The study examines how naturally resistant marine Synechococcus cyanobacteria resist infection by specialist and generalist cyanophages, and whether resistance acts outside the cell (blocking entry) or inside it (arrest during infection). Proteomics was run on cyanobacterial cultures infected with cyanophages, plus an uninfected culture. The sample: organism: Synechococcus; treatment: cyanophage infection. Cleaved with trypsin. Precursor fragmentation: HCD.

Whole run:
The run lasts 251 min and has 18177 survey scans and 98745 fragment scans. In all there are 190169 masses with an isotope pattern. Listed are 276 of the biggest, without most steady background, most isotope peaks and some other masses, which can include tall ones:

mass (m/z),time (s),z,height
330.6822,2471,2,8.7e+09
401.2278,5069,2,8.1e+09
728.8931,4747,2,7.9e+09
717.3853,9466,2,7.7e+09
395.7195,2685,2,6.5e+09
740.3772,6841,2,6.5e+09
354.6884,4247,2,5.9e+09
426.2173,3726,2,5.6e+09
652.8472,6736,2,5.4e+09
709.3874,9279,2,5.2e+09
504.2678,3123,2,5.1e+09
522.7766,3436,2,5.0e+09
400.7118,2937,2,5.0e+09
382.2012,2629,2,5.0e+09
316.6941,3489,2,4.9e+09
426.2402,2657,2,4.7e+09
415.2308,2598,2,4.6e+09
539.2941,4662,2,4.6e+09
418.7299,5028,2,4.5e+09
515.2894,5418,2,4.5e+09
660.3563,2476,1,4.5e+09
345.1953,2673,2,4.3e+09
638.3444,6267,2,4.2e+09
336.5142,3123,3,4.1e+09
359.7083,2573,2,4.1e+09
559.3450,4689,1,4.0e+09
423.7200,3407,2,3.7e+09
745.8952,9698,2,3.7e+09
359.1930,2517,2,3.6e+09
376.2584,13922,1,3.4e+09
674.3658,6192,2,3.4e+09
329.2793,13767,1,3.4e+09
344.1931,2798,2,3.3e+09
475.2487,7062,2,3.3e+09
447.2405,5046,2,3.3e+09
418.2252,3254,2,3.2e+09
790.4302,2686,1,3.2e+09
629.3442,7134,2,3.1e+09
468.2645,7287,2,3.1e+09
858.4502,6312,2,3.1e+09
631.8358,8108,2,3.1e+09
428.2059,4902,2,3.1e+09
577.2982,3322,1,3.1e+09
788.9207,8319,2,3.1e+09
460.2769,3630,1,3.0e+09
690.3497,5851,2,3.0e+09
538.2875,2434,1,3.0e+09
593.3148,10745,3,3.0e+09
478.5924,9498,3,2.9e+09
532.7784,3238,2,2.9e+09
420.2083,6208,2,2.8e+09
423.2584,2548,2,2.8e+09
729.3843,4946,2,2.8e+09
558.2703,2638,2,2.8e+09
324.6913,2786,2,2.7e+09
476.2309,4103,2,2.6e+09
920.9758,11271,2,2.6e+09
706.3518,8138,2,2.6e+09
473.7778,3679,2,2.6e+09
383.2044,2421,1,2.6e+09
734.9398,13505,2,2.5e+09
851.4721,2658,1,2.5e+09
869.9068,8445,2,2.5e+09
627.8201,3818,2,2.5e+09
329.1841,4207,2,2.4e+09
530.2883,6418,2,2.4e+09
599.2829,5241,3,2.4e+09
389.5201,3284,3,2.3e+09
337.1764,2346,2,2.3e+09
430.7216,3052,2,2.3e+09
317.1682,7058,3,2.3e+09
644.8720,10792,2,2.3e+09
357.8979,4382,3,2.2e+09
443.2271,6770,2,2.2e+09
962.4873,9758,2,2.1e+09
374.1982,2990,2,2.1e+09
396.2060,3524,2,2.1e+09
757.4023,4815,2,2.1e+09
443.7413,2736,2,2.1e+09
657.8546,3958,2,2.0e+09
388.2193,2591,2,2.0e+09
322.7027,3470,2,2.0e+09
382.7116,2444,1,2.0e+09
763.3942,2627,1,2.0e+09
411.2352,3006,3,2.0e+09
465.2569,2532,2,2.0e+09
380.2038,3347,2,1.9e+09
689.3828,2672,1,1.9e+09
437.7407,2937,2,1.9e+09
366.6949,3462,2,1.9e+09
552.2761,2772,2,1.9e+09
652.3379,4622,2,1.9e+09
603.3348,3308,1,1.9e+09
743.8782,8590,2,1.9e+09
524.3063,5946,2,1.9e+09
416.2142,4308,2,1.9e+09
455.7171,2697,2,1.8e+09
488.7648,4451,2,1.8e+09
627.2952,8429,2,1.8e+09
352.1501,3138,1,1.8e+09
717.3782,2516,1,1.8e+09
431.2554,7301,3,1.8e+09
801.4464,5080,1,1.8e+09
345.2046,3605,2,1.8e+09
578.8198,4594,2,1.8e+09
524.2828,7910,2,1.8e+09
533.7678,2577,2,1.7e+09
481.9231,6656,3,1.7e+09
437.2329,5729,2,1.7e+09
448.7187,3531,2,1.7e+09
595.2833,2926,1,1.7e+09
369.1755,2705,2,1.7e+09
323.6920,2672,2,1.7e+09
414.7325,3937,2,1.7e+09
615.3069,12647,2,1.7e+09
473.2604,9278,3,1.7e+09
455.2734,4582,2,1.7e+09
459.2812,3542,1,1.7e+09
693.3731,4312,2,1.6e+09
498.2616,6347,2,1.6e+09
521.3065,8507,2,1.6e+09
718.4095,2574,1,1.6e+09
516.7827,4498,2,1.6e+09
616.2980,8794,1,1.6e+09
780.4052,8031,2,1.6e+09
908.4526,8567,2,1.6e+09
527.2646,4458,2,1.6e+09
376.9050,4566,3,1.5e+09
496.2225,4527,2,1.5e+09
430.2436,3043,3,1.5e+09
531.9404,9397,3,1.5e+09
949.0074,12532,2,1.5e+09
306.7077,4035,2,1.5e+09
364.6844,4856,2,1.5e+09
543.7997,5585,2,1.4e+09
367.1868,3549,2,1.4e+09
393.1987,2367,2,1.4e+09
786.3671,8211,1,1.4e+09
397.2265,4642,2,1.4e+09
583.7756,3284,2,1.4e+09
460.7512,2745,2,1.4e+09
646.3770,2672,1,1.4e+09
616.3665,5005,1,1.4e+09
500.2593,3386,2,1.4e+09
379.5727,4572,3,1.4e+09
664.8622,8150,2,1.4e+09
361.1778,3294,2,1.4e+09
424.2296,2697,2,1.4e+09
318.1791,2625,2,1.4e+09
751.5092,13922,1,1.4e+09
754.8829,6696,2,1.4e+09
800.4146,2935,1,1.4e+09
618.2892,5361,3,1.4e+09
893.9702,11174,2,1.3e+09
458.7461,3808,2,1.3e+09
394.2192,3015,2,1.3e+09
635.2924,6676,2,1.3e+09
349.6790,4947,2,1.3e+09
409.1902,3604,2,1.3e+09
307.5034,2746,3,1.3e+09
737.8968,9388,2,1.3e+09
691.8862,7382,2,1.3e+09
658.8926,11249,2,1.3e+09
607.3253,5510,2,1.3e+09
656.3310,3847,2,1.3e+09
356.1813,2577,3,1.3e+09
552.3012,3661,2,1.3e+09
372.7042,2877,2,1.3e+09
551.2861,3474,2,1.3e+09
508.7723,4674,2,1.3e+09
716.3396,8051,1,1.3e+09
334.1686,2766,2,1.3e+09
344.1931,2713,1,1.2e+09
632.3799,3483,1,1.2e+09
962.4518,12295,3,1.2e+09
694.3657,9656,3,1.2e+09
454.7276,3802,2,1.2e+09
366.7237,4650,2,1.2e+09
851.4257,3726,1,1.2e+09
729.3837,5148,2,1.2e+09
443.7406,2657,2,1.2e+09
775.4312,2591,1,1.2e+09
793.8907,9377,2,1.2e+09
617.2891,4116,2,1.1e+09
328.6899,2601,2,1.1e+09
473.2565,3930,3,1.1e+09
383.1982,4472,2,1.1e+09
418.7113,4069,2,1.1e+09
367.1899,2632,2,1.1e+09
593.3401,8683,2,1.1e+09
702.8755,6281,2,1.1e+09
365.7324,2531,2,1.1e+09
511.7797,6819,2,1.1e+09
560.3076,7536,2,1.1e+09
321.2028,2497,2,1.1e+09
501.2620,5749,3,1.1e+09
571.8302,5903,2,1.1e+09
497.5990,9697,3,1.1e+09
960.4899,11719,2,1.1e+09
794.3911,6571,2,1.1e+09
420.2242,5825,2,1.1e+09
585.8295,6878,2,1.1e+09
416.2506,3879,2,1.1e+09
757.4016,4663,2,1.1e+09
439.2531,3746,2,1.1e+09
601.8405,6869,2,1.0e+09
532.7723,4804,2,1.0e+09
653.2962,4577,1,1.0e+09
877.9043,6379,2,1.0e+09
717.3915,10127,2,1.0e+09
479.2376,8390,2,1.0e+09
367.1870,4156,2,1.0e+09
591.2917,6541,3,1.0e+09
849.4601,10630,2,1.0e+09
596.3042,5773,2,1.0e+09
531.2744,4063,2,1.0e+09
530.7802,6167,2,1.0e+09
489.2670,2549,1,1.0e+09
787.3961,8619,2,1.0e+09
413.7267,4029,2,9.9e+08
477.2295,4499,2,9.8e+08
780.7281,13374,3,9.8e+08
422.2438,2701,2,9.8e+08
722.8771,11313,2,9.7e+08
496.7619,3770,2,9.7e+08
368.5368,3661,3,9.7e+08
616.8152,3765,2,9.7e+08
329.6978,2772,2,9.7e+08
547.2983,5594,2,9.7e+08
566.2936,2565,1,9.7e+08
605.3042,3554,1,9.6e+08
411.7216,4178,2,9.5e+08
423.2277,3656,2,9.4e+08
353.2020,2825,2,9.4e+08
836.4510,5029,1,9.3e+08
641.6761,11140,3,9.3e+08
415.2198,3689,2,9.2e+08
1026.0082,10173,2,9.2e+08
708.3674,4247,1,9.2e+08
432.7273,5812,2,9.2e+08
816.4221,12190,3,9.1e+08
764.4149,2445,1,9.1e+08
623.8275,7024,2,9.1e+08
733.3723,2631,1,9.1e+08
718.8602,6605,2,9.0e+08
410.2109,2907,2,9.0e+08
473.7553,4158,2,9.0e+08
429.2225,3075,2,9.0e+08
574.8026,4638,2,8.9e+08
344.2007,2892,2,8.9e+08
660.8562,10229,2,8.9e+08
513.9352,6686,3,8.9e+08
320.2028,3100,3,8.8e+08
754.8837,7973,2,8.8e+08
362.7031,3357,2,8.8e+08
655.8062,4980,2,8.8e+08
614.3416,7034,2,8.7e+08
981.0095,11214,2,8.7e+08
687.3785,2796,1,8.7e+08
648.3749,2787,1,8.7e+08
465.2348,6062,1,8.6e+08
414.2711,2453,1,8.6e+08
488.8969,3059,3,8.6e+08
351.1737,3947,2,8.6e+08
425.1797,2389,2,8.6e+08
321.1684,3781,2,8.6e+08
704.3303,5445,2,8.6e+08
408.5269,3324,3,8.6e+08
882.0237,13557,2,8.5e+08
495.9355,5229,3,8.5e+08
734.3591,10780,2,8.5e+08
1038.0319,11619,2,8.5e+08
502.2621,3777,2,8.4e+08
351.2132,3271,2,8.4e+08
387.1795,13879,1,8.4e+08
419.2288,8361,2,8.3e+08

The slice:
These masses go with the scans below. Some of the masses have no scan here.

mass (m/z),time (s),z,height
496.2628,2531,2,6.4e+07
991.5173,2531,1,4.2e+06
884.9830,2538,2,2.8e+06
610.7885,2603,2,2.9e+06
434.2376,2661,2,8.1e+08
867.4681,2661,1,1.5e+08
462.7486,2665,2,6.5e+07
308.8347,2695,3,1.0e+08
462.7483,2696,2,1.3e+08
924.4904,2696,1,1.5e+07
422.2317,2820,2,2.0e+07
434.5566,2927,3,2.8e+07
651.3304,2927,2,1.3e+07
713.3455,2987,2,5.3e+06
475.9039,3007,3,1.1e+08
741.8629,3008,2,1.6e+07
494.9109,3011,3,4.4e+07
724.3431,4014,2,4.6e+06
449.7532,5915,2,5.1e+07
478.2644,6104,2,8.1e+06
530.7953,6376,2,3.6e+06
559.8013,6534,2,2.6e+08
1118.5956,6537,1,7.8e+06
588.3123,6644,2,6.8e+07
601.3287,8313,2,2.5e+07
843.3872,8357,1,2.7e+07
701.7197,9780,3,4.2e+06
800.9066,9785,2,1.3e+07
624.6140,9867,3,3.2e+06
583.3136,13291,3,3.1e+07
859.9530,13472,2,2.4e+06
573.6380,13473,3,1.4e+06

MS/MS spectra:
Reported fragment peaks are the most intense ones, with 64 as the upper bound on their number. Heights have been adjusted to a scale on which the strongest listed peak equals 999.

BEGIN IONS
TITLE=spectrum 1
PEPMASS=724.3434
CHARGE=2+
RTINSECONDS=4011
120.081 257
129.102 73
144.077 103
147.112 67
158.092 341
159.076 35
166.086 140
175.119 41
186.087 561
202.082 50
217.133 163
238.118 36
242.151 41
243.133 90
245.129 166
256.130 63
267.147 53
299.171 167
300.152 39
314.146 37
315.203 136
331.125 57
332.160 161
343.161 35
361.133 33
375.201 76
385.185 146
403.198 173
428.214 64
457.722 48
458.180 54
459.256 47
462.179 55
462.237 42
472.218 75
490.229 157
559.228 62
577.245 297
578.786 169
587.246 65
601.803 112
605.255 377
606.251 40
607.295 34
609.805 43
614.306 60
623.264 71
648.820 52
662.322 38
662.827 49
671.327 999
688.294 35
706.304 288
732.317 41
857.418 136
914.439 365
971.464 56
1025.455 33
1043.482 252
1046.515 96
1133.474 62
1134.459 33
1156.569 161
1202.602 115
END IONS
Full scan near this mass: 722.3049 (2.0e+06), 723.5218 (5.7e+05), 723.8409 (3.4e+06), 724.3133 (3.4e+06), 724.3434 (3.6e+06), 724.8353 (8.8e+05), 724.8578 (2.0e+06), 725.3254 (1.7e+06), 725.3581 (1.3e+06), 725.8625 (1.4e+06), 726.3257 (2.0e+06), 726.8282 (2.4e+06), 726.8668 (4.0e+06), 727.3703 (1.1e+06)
Best candidate: SNEAPFKEDDPAK
Match confidence: 85%
Alternatives: other (confidence 15%)
Matched peaks: 120.08 (imm(F)), 129.10 (y(1)-H2O), 147.11 (y(1)), 202.08 (b(2)), 315.20 (y(3)), 331.13 (b(3)), 1046.52 (y(9)), 1133.47 (b(10))

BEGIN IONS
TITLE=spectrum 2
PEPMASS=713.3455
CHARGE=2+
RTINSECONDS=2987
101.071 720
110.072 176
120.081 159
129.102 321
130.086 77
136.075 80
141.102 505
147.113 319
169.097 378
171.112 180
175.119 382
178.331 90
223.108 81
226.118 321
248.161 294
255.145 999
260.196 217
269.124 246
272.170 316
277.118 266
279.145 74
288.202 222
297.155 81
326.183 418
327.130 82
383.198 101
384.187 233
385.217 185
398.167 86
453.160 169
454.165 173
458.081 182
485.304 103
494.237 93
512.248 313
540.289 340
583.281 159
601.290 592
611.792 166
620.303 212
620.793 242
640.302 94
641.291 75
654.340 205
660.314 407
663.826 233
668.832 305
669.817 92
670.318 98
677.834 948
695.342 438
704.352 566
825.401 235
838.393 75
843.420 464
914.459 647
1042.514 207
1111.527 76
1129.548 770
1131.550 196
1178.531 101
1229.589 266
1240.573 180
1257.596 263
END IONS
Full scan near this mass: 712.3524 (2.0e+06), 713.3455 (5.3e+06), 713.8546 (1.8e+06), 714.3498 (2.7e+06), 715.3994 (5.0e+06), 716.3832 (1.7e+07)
Best candidate: APQSQAEISEHTK
Match confidence: 90%
Matched peaks: 101.07 (imm(Q)), 110.07 (imm(H)), 129.10 (y(1)-H2O), 130.09 (y(1)-NH3), 141.10 (a(2)), 147.11 (y(1)), 169.10 (b(2)), 226.12 (internal PQ), 248.16 (y(2)), 279.15 (b(3)-H2O), 297.16 (b(3)), 384.19 (b(4)), 385.22 (y(3)), 494.24 (b(5)-H2O), 512.25 (b(5)), 583.28 (b(6)), 601.29 (y(5)), 620.30 (y(11)-H2O²⁺), 620.79 (y(11)-NH3²⁺), 640.30 (b(12)²⁺), 641.29 (internal PQSQAE), 668.83 (y(12)-H2O²⁺), 677.83 (y(12)²⁺), 704.35 (prec-H2O²⁺), 825.40 (b(8)), 843.42 (y(7)), 914.46 (y(8)), 1042.51 (y(9)), 1111.53 (y(10)-H2O), 1129.55 (y(10)), 1178.53 (b(11)), 1240.57 (y(11)-NH3), 1257.60 (y(11))

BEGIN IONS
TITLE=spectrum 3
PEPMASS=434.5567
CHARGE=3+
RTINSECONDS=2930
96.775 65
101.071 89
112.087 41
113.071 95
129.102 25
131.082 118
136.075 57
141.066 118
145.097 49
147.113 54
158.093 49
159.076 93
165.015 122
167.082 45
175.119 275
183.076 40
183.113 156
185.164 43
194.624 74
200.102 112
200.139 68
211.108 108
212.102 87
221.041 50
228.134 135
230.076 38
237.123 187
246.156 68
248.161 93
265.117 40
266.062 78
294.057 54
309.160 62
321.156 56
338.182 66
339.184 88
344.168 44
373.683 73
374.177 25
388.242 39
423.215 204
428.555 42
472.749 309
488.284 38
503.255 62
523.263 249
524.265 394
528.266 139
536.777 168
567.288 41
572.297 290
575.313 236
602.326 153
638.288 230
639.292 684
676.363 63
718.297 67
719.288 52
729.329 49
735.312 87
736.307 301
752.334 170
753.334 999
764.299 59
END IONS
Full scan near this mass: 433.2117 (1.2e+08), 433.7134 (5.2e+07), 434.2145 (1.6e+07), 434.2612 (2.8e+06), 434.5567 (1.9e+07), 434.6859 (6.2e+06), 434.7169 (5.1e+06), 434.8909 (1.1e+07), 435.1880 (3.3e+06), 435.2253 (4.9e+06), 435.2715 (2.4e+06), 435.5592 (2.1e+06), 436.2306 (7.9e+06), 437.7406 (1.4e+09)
Best candidate: GTAQVVENDGRR
Match confidence: 99%
Matched peaks: 101.07 (imm(Q)), 112.09 (imm(R-NH3)), 131.08 (a(2)), 141.07 (b(2)-H2O), 158.09 (y(1)-NH3), 159.08 (b(2)), 175.12 (y(1)), 194.62 (y(3)²⁺), 212.10 (b(3)-H2O), 309.16 (y(5)²⁺), 373.68 (y(6)²⁺), 388.24 (y(3)), 423.22 (y(7)²⁺), 428.56 (prec-H2O³⁺), 472.75 (y(8)²⁺), 528.27 (y(9)-NH3²⁺), 536.78 (y(9)²⁺), 572.30 (y(10)²⁺), 729.33 (y(6)-NH3)

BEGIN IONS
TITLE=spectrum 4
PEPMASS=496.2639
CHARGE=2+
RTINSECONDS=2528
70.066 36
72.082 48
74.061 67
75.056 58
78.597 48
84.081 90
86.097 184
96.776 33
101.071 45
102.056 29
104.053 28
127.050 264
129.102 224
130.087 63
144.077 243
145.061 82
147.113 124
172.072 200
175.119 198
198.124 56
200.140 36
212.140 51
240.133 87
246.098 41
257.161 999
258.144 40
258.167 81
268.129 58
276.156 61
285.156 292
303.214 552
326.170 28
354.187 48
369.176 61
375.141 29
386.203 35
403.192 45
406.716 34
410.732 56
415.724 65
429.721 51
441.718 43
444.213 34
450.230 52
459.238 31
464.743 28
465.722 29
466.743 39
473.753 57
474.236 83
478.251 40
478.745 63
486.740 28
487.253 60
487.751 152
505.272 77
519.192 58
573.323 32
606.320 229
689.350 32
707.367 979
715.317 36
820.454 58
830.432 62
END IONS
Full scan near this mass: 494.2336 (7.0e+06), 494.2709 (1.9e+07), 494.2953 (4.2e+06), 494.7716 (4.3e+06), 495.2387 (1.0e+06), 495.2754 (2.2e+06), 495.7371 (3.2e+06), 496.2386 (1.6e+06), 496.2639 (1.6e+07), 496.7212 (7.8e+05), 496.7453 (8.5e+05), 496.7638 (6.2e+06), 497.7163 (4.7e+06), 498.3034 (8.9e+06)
Best candidate: (cam)-NLTTSDKR
Match confidence: 85%
Alternatives: other (confidence 15%)
Matched peaks: 74.06 (imm(T)), 84.08 (imm(K-NH3)), 86.10 (imm(L/I)), 144.08 (a(1)), 172.07 (b(1)), 175.12 (y(1)), 257.16 (a(2)), 268.13 (b(2)-NH3), 285.16 (b(2)), 303.21 (y(2)), 354.19 (y(6)²⁺), 369.18 (b(3)-NH3), 386.20 (b(3)), 410.73 (y(7)²⁺), 487.25 (b(4)), 487.75 (prec-NH3²⁺), 505.27 (y(4)), 606.32 (y(5)), 689.35 (y(6)-H2O), 707.37 (y(6)), 820.45 (y(7))

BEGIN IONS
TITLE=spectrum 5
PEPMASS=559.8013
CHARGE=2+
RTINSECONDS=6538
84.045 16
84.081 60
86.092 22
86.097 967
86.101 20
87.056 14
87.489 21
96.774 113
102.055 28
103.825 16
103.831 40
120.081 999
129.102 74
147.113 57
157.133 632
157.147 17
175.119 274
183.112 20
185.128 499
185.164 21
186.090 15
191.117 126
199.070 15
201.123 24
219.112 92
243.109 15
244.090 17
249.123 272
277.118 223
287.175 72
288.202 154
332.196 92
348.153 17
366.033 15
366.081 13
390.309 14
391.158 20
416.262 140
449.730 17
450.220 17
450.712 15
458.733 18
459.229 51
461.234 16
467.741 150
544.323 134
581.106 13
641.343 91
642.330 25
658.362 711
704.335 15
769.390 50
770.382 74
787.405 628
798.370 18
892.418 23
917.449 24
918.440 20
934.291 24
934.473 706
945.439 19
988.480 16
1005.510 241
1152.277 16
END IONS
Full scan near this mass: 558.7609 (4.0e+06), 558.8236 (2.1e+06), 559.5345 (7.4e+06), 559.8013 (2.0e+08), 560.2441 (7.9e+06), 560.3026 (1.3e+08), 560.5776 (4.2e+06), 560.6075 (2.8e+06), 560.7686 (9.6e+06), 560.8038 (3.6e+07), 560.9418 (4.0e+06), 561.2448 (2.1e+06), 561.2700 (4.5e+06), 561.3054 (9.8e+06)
Best candidate: LAFENQQLR
Match confidence: 99%
Matched peaks: 84.05 (imm(E-H2O)), 86.10 (imm(L/I)), 87.06 (imm(N)), 102.06 (imm(E)), 120.08 (imm(F)), 157.13 (a(2)), 175.12 (y(1)), 185.13 (b(2)), 191.12 (internal AF-CO), 219.11 (internal AF), 243.11 (internal NQ), 249.12 (internal FE-CO), 277.12 (internal FE), 288.20 (y(2)), 332.20 (b(3)), 348.15 (internal AFE), 391.16 (internal FEN), 416.26 (y(3)), 458.73 (y(7)-H2O²⁺), 459.23 (y(7)-NH3²⁺), 461.23 (b(4)), 467.74 (y(7)²⁺), 544.32 (y(4)), 658.36 (y(5)), 769.39 (y(6)-H2O), 770.38 (y(6)-NH3), 787.41 (y(6)), 917.45 (y(7)-NH3), 934.47 (y(7)), 988.48 (y(8)-NH3), 1005.51 (y(8))

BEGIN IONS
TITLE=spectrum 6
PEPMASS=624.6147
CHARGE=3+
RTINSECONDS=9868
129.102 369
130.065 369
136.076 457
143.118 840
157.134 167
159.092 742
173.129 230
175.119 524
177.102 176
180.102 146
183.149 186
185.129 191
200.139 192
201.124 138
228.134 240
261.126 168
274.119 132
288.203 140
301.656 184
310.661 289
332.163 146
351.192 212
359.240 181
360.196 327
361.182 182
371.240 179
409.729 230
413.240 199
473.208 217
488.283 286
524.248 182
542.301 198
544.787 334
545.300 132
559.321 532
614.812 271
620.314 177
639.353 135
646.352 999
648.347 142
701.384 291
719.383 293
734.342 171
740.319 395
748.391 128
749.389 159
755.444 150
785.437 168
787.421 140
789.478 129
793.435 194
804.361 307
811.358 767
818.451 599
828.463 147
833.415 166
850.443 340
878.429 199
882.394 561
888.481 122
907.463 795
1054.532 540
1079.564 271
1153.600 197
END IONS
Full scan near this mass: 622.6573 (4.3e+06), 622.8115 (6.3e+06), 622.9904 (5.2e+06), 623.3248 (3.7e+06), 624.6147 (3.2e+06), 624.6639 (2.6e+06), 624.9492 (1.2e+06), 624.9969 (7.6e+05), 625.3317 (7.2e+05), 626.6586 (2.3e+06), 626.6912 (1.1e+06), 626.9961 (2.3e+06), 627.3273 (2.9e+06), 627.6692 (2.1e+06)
Best candidate: LM(ox)APLM(ox)DWAADTYGER
Match confidence: 99%
Matched peaks: 136.08 (imm(Y)), 159.09 (imm(W)), 175.12 (y(1)), 261.13 (b(2)), 332.16 (b(3)), 361.18 (y(3)), 473.21 (internal PLM(ox)D), 524.25 (y(4)), 542.30 (b(5)), 740.32 (y(6)), 804.36 (b(7)), 811.36 (y(7)), 882.39 (y(8))

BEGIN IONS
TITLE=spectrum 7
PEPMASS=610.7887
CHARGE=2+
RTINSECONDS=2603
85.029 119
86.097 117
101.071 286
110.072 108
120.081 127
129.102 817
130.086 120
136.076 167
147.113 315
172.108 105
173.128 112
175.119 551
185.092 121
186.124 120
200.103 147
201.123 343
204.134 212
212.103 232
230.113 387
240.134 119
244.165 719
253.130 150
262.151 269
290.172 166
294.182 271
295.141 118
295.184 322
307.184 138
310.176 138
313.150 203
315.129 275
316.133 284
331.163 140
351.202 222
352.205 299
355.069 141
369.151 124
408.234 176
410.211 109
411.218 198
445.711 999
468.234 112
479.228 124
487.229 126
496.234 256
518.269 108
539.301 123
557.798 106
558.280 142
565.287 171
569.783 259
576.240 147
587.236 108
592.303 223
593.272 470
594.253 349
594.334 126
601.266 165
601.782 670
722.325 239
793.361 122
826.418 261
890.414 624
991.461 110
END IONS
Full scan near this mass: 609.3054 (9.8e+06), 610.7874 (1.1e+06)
Best candidate: QTTPAGM(ox)SAANR
Match confidence: 99%
Matched peaks: 101.07 (a(1)), 175.12 (y(1)), 212.10 (b(2)-H2O), 230.11 (b(2)), 313.15 (b(3)-H2O), 331.16 (b(3)), 445.71 (y(9)²⁺), 487.23 (y(10)-H2O²⁺), 496.23 (y(10)²⁺), 518.27 (y(5)), 601.78 (prec-H2O²⁺), 722.33 (y(7)), 793.36 (y(8)), 826.42 (y(9)-CH4SO), 890.41 (y(9)), 991.46 (y(10))

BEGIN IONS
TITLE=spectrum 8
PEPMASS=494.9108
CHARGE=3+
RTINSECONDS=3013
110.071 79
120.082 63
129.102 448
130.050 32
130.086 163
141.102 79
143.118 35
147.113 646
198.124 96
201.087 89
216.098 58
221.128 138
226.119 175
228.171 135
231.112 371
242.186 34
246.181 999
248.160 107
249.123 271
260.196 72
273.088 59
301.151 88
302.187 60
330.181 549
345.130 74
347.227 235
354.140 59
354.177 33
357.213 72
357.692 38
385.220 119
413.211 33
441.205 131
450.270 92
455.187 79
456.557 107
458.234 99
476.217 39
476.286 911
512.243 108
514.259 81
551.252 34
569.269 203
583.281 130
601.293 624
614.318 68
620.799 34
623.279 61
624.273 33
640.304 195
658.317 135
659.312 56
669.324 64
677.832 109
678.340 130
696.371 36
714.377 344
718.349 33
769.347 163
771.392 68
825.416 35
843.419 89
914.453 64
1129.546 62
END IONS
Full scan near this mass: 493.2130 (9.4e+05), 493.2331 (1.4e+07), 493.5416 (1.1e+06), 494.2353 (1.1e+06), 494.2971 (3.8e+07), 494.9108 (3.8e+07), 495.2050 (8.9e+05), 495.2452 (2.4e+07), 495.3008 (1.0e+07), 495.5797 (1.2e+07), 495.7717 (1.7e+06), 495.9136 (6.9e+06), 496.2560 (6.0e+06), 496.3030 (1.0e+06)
Relative to scan 2, this peptide measures about 57.03 Da heavier. Shared peaks include scan 2's y(1), y(2), y(3), y(5), y(7), y(8), y(10) and y(12)²⁺. Moved by the same mass: scan 2's b(5) to 569.27, b(6) to 640.30.
Best candidate: (cam)-APQSQAEISEHTK
Match confidence: 90%
Matched peaks: 110.07 (imm(H)), 129.10 (y(1)-H2O), 130.09 (y(1)-NH3), 147.11 (y(1)), 198.12 (a(2)), 201.09 (internal AE), 216.10 (internal QS), 226.12 (b(2)), 248.16 (y(2)), 249.12 (y(4)-NH3²⁺), 301.15 (y(5)²⁺), 354.14 (internal SEH), 354.18 (b(3)), 357.69 (y(6)²⁺), 385.22 (y(3)), 413.21 (y(7)-H2O²⁺), 441.21 (b(4)), 455.19 (internal SEHT), 512.24 (internal PQSQA), 514.26 (y(4)), 551.25 (b(5)-H2O), 569.27 (b(5)), 583.28 (y(5)-H2O), 601.29 (y(5)), 620.80 (y(11)-NH3²⁺), 623.28 (b(6)-NH3), 640.30 (b(6)), 669.32 (y(12)-NH3²⁺), 677.83 (y(12)²⁺), 678.34 (y(12)²⁺ iso1), 696.37 (y(6)-H2O), 714.38 (y(6)), 769.35 (b(7)), 825.42 (y(7)-H2O), 843.42 (y(7)), 914.45 (y(8)), 1129.55 (y(10))

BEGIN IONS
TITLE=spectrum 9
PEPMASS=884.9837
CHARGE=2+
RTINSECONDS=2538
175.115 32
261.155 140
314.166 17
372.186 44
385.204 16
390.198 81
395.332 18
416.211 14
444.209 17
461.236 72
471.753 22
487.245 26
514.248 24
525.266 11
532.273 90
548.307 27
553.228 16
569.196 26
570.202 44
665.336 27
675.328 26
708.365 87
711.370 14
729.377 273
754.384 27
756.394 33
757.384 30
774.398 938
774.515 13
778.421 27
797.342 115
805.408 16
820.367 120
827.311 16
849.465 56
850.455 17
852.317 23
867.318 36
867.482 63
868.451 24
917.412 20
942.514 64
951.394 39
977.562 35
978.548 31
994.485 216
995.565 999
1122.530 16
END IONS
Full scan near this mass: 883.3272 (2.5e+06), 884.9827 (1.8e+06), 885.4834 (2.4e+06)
Best candidate: none found

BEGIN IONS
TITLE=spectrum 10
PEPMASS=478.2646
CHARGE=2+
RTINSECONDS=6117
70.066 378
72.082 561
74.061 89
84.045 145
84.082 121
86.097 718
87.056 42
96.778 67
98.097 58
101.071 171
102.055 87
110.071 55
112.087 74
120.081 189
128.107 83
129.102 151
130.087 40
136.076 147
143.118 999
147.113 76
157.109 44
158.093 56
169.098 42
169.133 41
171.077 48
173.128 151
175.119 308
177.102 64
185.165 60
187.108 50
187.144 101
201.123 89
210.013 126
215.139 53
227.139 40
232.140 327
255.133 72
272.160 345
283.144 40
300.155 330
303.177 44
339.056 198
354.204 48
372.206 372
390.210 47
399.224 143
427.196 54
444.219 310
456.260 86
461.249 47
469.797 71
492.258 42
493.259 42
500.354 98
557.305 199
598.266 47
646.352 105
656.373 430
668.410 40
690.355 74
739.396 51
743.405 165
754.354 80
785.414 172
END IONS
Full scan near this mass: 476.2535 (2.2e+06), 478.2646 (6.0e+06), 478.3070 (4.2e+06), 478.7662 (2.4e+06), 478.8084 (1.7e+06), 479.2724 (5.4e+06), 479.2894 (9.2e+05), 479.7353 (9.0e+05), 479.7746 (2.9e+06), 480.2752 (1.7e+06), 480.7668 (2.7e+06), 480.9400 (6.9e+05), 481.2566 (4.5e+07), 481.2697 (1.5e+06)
Best candidate: (cam)-LEVIPDGR
Match confidence: 85%
Alternatives: other (confidence 15%)
Matched peaks: 70.07 (imm(P)), 72.08 (imm(V)), 84.05 (imm(E-H2O)), 86.10 (imm(L/I)), 102.06 (imm(E)), 112.09 (imm(R-NH3)), 143.12 (a(1)), 157.11 (y(1)-H2O), 158.09 (y(1)-NH3), 175.12 (y(1)), 232.14 (y(2)), 272.16 (a(2)), 300.16 (b(2)), 399.22 (b(3)), 427.20 (y(4)-NH3), 444.22 (y(4)), 557.31 (y(5)), 656.37 (y(6)), 785.41 (y(7))

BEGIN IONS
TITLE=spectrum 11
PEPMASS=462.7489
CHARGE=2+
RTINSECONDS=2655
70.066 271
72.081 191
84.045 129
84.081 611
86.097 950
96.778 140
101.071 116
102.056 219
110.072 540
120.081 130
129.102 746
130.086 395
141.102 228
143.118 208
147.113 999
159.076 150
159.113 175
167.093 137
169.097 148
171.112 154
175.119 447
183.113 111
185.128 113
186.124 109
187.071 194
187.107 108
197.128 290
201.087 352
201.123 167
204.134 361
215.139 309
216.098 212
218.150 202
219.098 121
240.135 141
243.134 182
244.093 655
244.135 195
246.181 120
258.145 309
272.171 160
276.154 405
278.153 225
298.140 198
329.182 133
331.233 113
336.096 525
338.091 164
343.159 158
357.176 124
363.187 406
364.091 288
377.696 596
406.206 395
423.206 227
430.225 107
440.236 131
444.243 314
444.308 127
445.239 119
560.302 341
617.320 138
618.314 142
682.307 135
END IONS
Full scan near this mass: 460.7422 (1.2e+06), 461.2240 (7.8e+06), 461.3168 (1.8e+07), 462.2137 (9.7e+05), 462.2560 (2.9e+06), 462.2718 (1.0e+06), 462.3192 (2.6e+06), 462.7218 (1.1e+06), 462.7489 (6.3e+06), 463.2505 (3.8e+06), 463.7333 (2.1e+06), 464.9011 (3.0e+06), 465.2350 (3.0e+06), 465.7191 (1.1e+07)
Best candidate: LGH(cam)NDLAK
Match confidence: 60%
Alternatives: LGHND(cam)LAK (confidence 10%); other (confidence 30%)
The doubt is over which residue is modified.
Matched peaks (top candidate): 84.08 (imm(K-NH3)), 86.10 (imm(L/I)), 110.07 (imm(H)), 129.10 (y(1)-H2O), 130.09 (y(1)-NH3), 143.12 (a(2)), 147.11 (y(1)), 171.11 (b(2)), 201.12 (y(2)-NH3), 218.15 (y(2)), 331.23 (y(3)), 343.16 (internal NDL), 377.70 (y(6)²⁺), 406.21 (y(7)²⁺), 560.30 (y(5))

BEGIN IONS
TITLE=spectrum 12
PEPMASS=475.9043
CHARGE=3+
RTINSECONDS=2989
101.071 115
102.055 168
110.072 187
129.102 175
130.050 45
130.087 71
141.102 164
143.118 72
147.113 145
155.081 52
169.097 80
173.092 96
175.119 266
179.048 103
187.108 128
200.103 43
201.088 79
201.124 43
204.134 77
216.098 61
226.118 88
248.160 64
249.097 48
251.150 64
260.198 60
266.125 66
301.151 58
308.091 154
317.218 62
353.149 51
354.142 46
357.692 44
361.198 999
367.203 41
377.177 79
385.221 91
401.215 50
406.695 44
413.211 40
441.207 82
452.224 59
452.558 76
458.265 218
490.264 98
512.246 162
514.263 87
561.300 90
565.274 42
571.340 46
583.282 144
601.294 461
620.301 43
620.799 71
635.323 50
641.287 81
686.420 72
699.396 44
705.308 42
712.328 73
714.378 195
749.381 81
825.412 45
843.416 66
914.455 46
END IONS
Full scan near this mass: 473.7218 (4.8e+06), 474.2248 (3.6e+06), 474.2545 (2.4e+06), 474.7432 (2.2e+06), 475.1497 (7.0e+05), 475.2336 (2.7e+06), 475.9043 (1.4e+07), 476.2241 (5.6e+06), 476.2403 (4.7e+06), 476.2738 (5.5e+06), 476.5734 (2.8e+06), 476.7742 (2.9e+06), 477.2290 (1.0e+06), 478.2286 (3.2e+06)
Same neutral mass as scan 2, at another charge and at about the same time. The peaks in common include that scan's b(6), b(8), y(1), y(2), y(3), y(5), y(7) and y(8).
Best candidate: APQSQAEISEHTK
Match confidence: 99%
Matched peaks: 101.07 (imm(Q)), 102.06 (imm(E)), 110.07 (imm(H)), 129.10 (y(1)-H2O), 130.09 (y(1)-NH3), 141.10 (a(2)), 147.11 (y(1)), 169.10 (b(2)), 248.16 (y(2)), 301.15 (y(5)²⁺), 354.14 (internal SEH), 357.69 (y(6)²⁺), 367.20 (y(3)-H2O), 385.22 (y(3)), 413.21 (y(7)-H2O²⁺), 441.21 (internal PQSQ), 452.22 (y(12)³⁺), 452.56 (y(12)³⁺ iso1), 512.25 (b(5)), 514.26 (y(4)), 565.27 (y(10)²⁺), 583.28 (b(6)), 601.29 (y(5)), 620.30 (y(11)-H2O²⁺), 620.80 (y(11)-NH3²⁺), 641.29 (internal PQSQAE), 712.33 (b(7)), 714.38 (y(6)), 825.41 (b(8)), 843.42 (y(7)), 914.46 (y(8))

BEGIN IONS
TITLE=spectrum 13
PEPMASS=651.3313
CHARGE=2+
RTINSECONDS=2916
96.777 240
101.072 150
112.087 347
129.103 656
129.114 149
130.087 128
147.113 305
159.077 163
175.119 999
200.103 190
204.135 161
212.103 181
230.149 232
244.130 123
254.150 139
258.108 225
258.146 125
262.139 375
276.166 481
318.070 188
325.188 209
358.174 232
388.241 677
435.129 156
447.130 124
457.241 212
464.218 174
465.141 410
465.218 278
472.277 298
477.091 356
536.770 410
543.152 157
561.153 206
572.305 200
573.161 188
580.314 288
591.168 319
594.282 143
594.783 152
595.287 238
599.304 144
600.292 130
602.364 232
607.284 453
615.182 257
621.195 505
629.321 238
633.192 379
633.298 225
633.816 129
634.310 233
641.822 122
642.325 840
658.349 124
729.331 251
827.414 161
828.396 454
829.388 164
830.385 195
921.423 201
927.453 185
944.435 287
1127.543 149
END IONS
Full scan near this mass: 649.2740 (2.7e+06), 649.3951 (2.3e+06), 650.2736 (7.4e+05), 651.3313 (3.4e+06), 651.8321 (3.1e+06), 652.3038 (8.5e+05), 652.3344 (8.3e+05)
The same neutral mass as scan 3, in a different charge state and at about the same time. Shared peaks include scan 3's b(2), y(1) and y(3).
Best candidate: GTAQVVENDGRR
Match confidence: 99%
Matched peaks: 101.07 (imm(Q)), 112.09 (imm(R-NH3)), 129.11 (imm(R)), 159.08 (b(2)), 175.12 (y(1)), 212.10 (b(3)-H2O), 358.17 (b(4)), 388.24 (y(3)), 457.24 (b(5)), 599.30 (y(5)-H2O), 600.29 (y(5)-NH3), 642.33 (prec-H2O²⁺), 729.33 (y(6)-NH3), 827.41 (y(7)-H2O), 828.40 (y(7)-NH3), 1127.54 (b(11))

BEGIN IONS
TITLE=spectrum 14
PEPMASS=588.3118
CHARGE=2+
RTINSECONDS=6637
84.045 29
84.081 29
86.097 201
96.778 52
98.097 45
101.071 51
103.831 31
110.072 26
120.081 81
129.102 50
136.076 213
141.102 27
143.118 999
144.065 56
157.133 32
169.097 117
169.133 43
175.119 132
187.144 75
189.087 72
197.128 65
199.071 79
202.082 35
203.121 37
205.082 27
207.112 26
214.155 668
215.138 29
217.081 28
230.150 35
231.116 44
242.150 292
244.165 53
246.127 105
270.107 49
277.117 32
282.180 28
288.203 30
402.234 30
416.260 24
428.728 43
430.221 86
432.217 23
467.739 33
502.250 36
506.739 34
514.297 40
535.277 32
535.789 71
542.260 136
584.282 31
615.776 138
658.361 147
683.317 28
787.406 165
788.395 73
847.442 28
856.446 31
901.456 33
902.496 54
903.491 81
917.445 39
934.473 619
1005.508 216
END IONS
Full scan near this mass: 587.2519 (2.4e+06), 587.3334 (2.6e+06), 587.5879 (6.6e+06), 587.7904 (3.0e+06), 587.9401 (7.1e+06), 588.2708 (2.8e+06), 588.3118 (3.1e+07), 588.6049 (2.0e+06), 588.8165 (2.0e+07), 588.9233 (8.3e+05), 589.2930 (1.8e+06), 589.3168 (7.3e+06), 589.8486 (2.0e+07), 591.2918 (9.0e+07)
Compared with scan 5, the neutral mass is about 57.02 Da heavier. Shared peaks include scan 5's y(1), y(2), y(3), y(5), y(6), y(7), y(7)²⁺ and y(8). Shifted by that mass: that scan's b(2) to 242.15.
Best candidate: (cam)-LAFENQQLR
Match confidence: 85%
Alternatives: other (confidence 15%)
Matched peaks: 84.05 (imm(E-H2O)), 86.10 (imm(L/I)), 101.07 (imm(Q)), 120.08 (imm(F)), 143.12 (a(1)), 175.12 (y(1)), 214.16 (a(2)), 242.15 (b(2)), 277.12 (internal FE), 288.20 (y(2)), 416.26 (y(3)), 467.74 (y(7)²⁺), 658.36 (y(5)), 787.41 (y(6)), 917.45 (y(7)-NH3), 934.47 (y(7)), 1005.51 (y(8))

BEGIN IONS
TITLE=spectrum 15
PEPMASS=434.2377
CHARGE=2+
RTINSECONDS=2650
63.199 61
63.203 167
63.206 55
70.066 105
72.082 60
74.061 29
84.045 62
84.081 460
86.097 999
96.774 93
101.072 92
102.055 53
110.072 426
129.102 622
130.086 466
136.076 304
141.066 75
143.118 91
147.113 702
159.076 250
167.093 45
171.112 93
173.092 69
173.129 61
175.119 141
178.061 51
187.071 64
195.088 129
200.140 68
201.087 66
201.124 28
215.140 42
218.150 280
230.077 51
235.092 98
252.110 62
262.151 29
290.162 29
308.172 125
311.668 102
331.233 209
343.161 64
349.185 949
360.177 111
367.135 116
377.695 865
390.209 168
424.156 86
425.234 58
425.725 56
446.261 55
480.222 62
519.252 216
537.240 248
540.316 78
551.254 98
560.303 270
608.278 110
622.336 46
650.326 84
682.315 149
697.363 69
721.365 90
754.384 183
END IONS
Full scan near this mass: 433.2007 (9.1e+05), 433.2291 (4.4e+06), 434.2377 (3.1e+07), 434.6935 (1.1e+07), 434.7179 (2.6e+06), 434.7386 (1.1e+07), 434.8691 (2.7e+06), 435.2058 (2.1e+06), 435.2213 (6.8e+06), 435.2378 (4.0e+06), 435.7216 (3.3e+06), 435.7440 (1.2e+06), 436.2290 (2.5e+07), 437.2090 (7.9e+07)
Best candidate: LGHNDLAK
Match confidence: 99%
Matched peaks: 84.08 (imm(K-NH3)), 86.10 (imm(L/I)), 110.07 (imm(H)), 129.10 (y(1)-H2O), 130.09 (y(1)-NH3), 143.12 (a(2)), 147.11 (y(1)), 167.09 (internal GH-CO), 171.11 (b(2)), 195.09 (internal GH), 200.14 (y(2)-H2O), 201.12 (y(2)-NH3), 218.15 (y(2)), 230.08 (internal ND), 252.11 (internal HN), 290.16 (b(3)-H2O), 308.17 (b(3)), 331.23 (y(3)), 343.16 (internal NDL), 349.19 (y(6)²⁺), 367.14 (internal HND), 377.70 (y(7)²⁺), 424.16 (internal GHND), 425.23 (prec-H2O²⁺), 425.73 (prec-NH3²⁺), 446.26 (y(4)), 480.22 (internal HNDL), 537.24 (b(5)), 560.30 (y(5)), 650.33 (b(6)), 697.36 (y(6)), 721.37 (b(7)), 754.38 (y(7))

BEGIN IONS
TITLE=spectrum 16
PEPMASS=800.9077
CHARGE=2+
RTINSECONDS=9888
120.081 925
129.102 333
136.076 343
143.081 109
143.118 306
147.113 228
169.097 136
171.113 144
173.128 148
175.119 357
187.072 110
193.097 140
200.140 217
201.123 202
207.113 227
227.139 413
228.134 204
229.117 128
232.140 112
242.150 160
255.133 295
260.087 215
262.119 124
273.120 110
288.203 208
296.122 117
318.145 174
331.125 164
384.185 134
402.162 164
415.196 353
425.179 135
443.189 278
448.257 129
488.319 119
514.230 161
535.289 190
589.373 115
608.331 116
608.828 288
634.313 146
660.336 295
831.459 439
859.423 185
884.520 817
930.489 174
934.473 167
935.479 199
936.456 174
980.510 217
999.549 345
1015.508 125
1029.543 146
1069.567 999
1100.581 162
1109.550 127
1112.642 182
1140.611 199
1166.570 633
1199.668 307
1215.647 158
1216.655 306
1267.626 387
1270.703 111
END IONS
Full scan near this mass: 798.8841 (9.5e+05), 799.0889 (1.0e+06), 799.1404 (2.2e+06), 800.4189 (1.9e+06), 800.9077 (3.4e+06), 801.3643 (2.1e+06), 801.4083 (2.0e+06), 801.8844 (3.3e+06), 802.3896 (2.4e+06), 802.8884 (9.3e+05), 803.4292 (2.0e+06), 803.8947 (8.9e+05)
Best candidate: SGDAASLDPELTVLGR
Match confidence: 90%
Matched peaks: 175.12 (y(1)), 232.14 (y(2)), 260.09 (b(3)), 331.13 (b(4)), 402.16 (b(5)), 884.52 (y(8)), 999.55 (y(9)), 1112.64 (y(10)), 1199.67 (y(11)), 1270.70 (y(12))

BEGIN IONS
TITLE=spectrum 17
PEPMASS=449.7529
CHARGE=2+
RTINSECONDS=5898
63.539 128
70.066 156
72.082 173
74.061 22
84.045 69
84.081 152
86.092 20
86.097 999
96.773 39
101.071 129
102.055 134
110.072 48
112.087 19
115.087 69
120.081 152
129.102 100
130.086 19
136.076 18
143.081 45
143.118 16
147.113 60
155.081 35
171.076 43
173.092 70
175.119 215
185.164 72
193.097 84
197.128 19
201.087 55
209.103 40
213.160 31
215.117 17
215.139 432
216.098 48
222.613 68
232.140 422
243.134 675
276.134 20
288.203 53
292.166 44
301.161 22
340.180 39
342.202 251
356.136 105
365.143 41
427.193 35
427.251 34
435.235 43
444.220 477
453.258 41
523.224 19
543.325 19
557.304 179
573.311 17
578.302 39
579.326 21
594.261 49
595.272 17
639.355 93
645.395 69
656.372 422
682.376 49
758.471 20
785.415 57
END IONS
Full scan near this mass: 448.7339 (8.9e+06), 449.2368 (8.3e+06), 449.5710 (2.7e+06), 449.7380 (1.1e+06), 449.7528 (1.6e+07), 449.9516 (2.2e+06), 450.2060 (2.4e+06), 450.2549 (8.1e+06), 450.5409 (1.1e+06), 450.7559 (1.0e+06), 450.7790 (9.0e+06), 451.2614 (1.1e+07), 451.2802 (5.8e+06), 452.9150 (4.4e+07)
Against scan 10, this peptide measures about 57.02 Da lighter. The peaks in common include scan 10's y(1), y(2), y(4), y(5), y(6) and y(7). Shifted by that mass: scan 10's b(2) to 243.13, b(3) to 342.20.
Best candidate: LEVIPDGR
Match confidence: 99%
Matched peaks: 70.07 (imm(P)), 72.08 (imm(V)), 84.05 (imm(E-H2O)), 86.10 (imm(L/I)), 102.06 (imm(E)), 112.09 (imm(R-NH3)), 175.12 (y(1)), 185.16 (internal VI-CO), 213.16 (internal VI), 215.14 (a(2)), 222.61 (y(4)²⁺), 232.14 (y(2)), 243.13 (b(2)), 342.20 (b(3)), 427.19 (y(4)-NH3), 444.22 (y(4)), 557.30 (y(5)), 656.37 (y(6)), 785.42 (y(7))

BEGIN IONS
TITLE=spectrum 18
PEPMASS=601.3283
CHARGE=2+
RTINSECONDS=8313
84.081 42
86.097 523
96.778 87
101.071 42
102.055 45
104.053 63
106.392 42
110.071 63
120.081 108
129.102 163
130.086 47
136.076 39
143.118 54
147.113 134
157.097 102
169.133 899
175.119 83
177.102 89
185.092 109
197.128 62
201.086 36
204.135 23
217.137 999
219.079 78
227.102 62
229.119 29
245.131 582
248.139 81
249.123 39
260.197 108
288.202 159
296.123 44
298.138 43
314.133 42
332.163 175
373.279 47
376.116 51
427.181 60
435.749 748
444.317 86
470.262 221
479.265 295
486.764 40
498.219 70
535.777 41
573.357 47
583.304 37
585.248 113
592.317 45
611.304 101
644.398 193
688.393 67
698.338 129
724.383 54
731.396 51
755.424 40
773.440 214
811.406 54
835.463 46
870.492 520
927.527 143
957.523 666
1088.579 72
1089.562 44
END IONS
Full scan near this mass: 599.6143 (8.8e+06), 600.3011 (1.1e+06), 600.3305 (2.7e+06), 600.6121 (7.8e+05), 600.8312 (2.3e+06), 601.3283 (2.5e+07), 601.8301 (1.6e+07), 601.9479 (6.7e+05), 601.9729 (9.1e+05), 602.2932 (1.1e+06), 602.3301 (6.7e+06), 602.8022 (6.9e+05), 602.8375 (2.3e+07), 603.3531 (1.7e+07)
Best candidate: LMSPEAEAILK
Match confidence: 99%
Matched peaks: 84.08 (imm(K-NH3)), 86.10 (imm(L/I)), 102.06 (imm(E)), 104.05 (imm(M)), 129.10 (y(1)-H2O), 130.09 (y(1)-NH3), 147.11 (y(1)), 157.10 (internal SP-CO), 185.09 (internal SP), 201.09 (internal EA), 217.14 (a(2)), 219.08 (internal MS), 227.10 (internal PE), 245.13 (b(2)), 260.20 (y(2)), 296.12 (internal SPE-H2O), 298.14 (internal PEA), 314.13 (internal SPE), 332.16 (b(3)), 373.28 (y(3)), 427.18 (internal PEAE), 435.75 (y(8)²⁺), 444.32 (y(4)), 470.26 (y(9)-H2O²⁺), 479.27 (y(9)²⁺), 498.22 (internal PEAEA), 535.78 (y(10)-H2O²⁺), 573.36 (y(5)), 592.32 (prec-H2O²⁺), 611.30 (internal PEAEAI), 644.40 (y(6)), 755.42 (y(7)-H2O), 773.44 (y(7)), 870.49 (y(8)), 957.52 (y(9))

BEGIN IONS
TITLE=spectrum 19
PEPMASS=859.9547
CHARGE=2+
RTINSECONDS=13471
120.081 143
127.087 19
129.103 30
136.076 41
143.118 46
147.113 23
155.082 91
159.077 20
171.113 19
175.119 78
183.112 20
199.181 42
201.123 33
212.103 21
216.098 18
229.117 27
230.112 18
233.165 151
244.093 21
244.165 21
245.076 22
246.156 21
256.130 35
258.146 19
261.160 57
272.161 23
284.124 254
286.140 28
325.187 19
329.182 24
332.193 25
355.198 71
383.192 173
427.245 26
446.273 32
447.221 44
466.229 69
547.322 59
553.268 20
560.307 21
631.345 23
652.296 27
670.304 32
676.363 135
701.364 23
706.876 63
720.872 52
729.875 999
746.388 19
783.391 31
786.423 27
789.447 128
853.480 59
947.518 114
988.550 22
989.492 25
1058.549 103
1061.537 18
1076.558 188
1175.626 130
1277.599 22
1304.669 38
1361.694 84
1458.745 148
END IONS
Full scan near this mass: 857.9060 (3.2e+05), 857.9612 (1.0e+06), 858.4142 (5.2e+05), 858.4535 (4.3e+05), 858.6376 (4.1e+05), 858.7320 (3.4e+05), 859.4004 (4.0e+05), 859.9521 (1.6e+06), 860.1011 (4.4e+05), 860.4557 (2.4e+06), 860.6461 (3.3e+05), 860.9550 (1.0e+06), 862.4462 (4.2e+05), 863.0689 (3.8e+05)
Best candidate: FLPGEVT(fo)SAIETSLAR
Match confidence: 90%
Matched peaks: 120.08 (imm(F)), 127.09 (internal PG-CO), 155.08 (internal PG), 159.08 (internal SA), 175.12 (y(1)), 183.11 (internal SL-H2O), 201.12 (internal SL), 229.12 (internal EV), 233.17 (a(2)), 246.16 (y(2)), 261.16 (b(2)), 272.16 (internal SAI), 284.12 (internal PGE), 286.14 (internal GEV), 383.19 (internal PGEV), 446.27 (y(4)), 547.32 (y(5)), 676.36 (y(6)), 720.87 (y(14)-H2O²⁺), 729.88 (y(14)²⁺), 786.42 (y(15)²⁺), 789.45 (y(7)), 947.52 (y(9)), 1058.55 (y(10)-H2O), 1076.56 (y(10)), 1175.63 (y(11)), 1304.67 (y(12)), 1361.69 (y(13)), 1458.75 (y(14))

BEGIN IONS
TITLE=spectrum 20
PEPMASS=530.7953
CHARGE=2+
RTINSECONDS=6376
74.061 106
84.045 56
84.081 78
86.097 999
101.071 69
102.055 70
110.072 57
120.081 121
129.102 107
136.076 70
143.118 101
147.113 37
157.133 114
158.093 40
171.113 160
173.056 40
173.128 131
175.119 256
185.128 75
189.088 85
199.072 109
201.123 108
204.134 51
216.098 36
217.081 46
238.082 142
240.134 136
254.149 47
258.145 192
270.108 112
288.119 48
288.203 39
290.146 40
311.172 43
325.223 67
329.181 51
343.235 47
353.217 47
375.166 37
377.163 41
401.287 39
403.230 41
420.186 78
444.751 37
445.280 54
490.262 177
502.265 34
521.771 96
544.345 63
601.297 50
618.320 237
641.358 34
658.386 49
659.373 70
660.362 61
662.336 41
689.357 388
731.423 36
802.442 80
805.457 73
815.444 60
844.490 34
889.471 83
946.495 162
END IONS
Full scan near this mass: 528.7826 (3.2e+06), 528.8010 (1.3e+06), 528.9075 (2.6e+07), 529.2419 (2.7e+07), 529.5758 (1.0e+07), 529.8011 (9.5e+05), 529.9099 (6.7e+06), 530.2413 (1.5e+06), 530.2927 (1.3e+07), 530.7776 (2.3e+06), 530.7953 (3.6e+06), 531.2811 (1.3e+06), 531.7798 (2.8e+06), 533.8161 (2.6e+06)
Best candidate: LGSLAQSLDR at M+1
Match confidence: 99%
Matched peaks: 84.05 (imm(Q-NH3)), 86.10 (imm(L/I)), 101.07 (imm(Q)), 143.12 (a(2)), 157.13 (internal LA-CO), 158.09 (y(1)-NH3), 171.11 (b(2)), 173.13 (internal SL-CO), 175.12 (y(1)), 185.13 (internal LA), 201.12 (internal SL), 216.10 (internal QS), 240.13 (b(3)-H2O), 258.15 (b(3)), 290.15 (y(2)), 311.17 (internal QSL-H2O), 329.18 (internal QSL), 353.22 (b(4)-H2O), 403.23 (y(3)), 490.26 (y(4)), 601.30 (y(5)-NH3), 618.32 (y(5)), 689.36 (y(6)), 802.44 (y(7)), 889.47 (y(8)), 946.50 (y(9))

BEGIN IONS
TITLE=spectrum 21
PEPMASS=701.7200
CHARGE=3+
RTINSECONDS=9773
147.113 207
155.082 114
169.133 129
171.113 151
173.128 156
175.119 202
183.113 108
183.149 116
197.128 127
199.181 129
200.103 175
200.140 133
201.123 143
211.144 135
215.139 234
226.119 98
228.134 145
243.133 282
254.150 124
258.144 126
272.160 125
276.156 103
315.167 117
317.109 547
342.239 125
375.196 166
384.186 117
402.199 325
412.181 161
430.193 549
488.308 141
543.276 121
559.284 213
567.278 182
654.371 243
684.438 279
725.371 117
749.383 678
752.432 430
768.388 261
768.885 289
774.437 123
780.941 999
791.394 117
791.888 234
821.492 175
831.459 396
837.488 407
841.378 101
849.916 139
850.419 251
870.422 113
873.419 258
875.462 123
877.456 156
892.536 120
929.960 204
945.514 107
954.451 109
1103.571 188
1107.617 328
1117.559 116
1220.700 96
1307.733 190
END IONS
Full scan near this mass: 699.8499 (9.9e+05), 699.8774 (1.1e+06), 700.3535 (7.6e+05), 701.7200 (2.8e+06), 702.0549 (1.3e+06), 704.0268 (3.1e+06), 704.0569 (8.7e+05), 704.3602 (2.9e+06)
Best candidate: DSGGLIGPVSLSQAHPVLVEK
Match confidence: 99%
Matched peaks: 147.11 (y(1)), 228.13 (internal GGL), 254.15 (internal GPV), 258.14 (y(2)-H2O), 276.16 (y(2)), 315.17 (internal SGGL), 317.11 (b(4)), 402.20 (a(5)), 412.18 (b(5)-H2O), 430.19 (b(5)), 488.31 (y(4)), 543.28 (b(6)), 654.37 (y(12)²⁺), 752.43 (y(14)²⁺), 780.94 (y(15)²⁺), 821.49 (y(7)), 837.49 (y(16)²⁺), 1107.62 (y(10)), 1220.70 (y(11)), 1307.73 (y(12))

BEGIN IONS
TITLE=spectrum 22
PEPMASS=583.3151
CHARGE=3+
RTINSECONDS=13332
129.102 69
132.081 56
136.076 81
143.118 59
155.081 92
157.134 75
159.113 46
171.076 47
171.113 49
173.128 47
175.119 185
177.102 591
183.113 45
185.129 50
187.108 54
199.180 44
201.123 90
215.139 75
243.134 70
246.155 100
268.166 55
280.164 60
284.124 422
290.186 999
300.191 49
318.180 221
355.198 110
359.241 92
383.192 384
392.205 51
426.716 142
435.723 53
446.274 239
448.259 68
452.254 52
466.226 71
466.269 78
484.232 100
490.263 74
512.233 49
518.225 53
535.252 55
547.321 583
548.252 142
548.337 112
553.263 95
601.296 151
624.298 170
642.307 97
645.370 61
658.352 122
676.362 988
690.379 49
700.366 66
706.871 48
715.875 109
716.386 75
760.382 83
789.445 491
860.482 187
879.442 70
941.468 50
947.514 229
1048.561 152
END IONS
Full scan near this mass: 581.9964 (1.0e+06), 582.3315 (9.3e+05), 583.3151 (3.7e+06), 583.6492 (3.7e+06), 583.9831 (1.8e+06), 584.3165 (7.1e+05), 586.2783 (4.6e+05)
Against scan 19, this peptide measures about 29.03 Da heavier. The peaks in common include scan 19's y(1), y(2), y(4), y(5), y(6), y(7) and y(9).
Best candidate: (cam)-FLPGEVTSAIETSLAR
Match confidence: 65%
Alternatives: other (confidence 35%)
Matched peaks: 155.08 (internal PG), 157.13 (internal AI-CO), 173.13 (internal VT-CO), 175.12 (y(1)), 177.10 (a(1)), 183.11 (internal VT-H2O), 185.13 (internal AI), 201.12 (internal VT), 215.14 (internal IE-CO), 243.13 (internal IE), 246.16 (y(2)), 268.17 (internal LPG), 284.12 (internal PGE), 290.19 (a(2)), 318.18 (b(2)), 359.24 (y(3)), 383.19 (internal PGEV), 446.27 (y(4)), 547.32 (y(5)), 601.30 (b(5)), 658.35 (y(6)-H2O), 676.36 (y(6)), 700.37 (b(6)), 706.87 (y(14)-H2O²⁺), 715.88 (y(14)²⁺), 789.45 (y(7)), 860.48 (y(8)), 941.47 (b(9)-H2O), 947.51 (y(9)), 1048.56 (y(10))

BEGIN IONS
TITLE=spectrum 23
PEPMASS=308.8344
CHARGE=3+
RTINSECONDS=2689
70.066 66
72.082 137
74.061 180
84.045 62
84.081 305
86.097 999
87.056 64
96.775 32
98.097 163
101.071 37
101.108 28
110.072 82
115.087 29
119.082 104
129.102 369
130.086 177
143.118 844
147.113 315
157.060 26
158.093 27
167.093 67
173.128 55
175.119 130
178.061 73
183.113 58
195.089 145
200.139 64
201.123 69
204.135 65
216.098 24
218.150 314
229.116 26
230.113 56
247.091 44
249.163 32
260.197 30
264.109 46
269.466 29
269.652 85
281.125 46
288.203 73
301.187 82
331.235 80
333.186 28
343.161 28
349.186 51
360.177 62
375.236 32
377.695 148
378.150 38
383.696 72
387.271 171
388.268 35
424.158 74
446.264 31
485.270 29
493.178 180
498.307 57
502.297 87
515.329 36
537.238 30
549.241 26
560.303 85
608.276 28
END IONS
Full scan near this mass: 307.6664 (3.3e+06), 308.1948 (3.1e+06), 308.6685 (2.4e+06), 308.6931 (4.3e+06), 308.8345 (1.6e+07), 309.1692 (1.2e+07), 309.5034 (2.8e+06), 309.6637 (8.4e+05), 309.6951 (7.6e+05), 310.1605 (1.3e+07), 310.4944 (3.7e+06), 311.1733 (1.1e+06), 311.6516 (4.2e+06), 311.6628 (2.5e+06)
Relative to scan 15, this peptide measures about 57.02 Da heavier. Recurring here: that scan's y(1), y(2), y(3), y(4), y(5), y(6)²⁺ and y(7)²⁺.
Best candidate: (cam)-LGHNDLAK
Match confidence: 85%
Alternatives: other (confidence 15%)
Matched peaks: 74.06 (y(1)²⁺), 84.08 (imm(K-NH3)), 86.10 (imm(L/I)), 87.06 (imm(N)), 101.11 (imm(K)), 110.07 (imm(H)), 129.10 (y(1)-H2O), 130.09 (y(1)-NH3), 143.12 (a(1)), 147.11 (y(1)), 167.09 (internal GH-CO), 195.09 (internal GH), 200.14 (a(2)), 201.12 (y(2)-NH3), 218.15 (y(2)), 229.12 (internal DL), 331.24 (y(3)), 343.16 (internal NDL), 349.19 (y(6)²⁺), 377.70 (y(7)²⁺), 424.16 (internal GHND), 446.26 (y(4)), 560.30 (y(5))

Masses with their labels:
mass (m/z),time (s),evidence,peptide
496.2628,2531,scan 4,(cam)-NLTTSDKR
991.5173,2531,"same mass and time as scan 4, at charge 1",(cam)-NLTTSDKR
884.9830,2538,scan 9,not assigned
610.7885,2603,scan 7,QTTPAGM(ox)SAANR
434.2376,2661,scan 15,LGHNDLAK
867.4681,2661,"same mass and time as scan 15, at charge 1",LGHNDLAK
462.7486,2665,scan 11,LGH(cam)NDLAK (uncertain)
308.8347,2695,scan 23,(cam)-LGHNDLAK
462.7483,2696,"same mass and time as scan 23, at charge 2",(cam)-LGHNDLAK
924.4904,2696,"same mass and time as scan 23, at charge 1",(cam)-LGHNDLAK
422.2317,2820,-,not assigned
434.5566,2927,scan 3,GTAQVVENDGRR
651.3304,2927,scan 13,GTAQVVENDGRR
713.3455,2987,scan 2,APQSQAEISEHTK
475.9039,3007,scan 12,APQSQAEISEHTK
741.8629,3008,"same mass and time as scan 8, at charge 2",(cam)-APQSQAEISEHTK
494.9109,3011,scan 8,(cam)-APQSQAEISEHTK
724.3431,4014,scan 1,SNEAPFKEDDPAK
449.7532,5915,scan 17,LEVIPDGR
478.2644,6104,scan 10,(cam)-LEVIPDGR
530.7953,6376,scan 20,LGSLAQSLDR at M+1
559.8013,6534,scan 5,LAFENQQLR
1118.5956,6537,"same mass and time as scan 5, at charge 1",LAFENQQLR
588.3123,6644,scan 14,(cam)-LAFENQQLR
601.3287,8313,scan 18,LMSPEAEAILK
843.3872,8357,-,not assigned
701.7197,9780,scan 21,DSGGLIGPVSLSQAHPVLVEK
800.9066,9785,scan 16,SGDAASLDPELTVLGR
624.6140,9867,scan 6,LM(ox)APLM(ox)DWAADTYGER
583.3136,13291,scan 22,(cam)-FLPGEVTSAIETSLAR (uncertain)
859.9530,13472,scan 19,FLPGEVT(fo)SAIETSLAR
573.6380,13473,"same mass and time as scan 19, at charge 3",FLPGEVT(fo)SAIETSLAR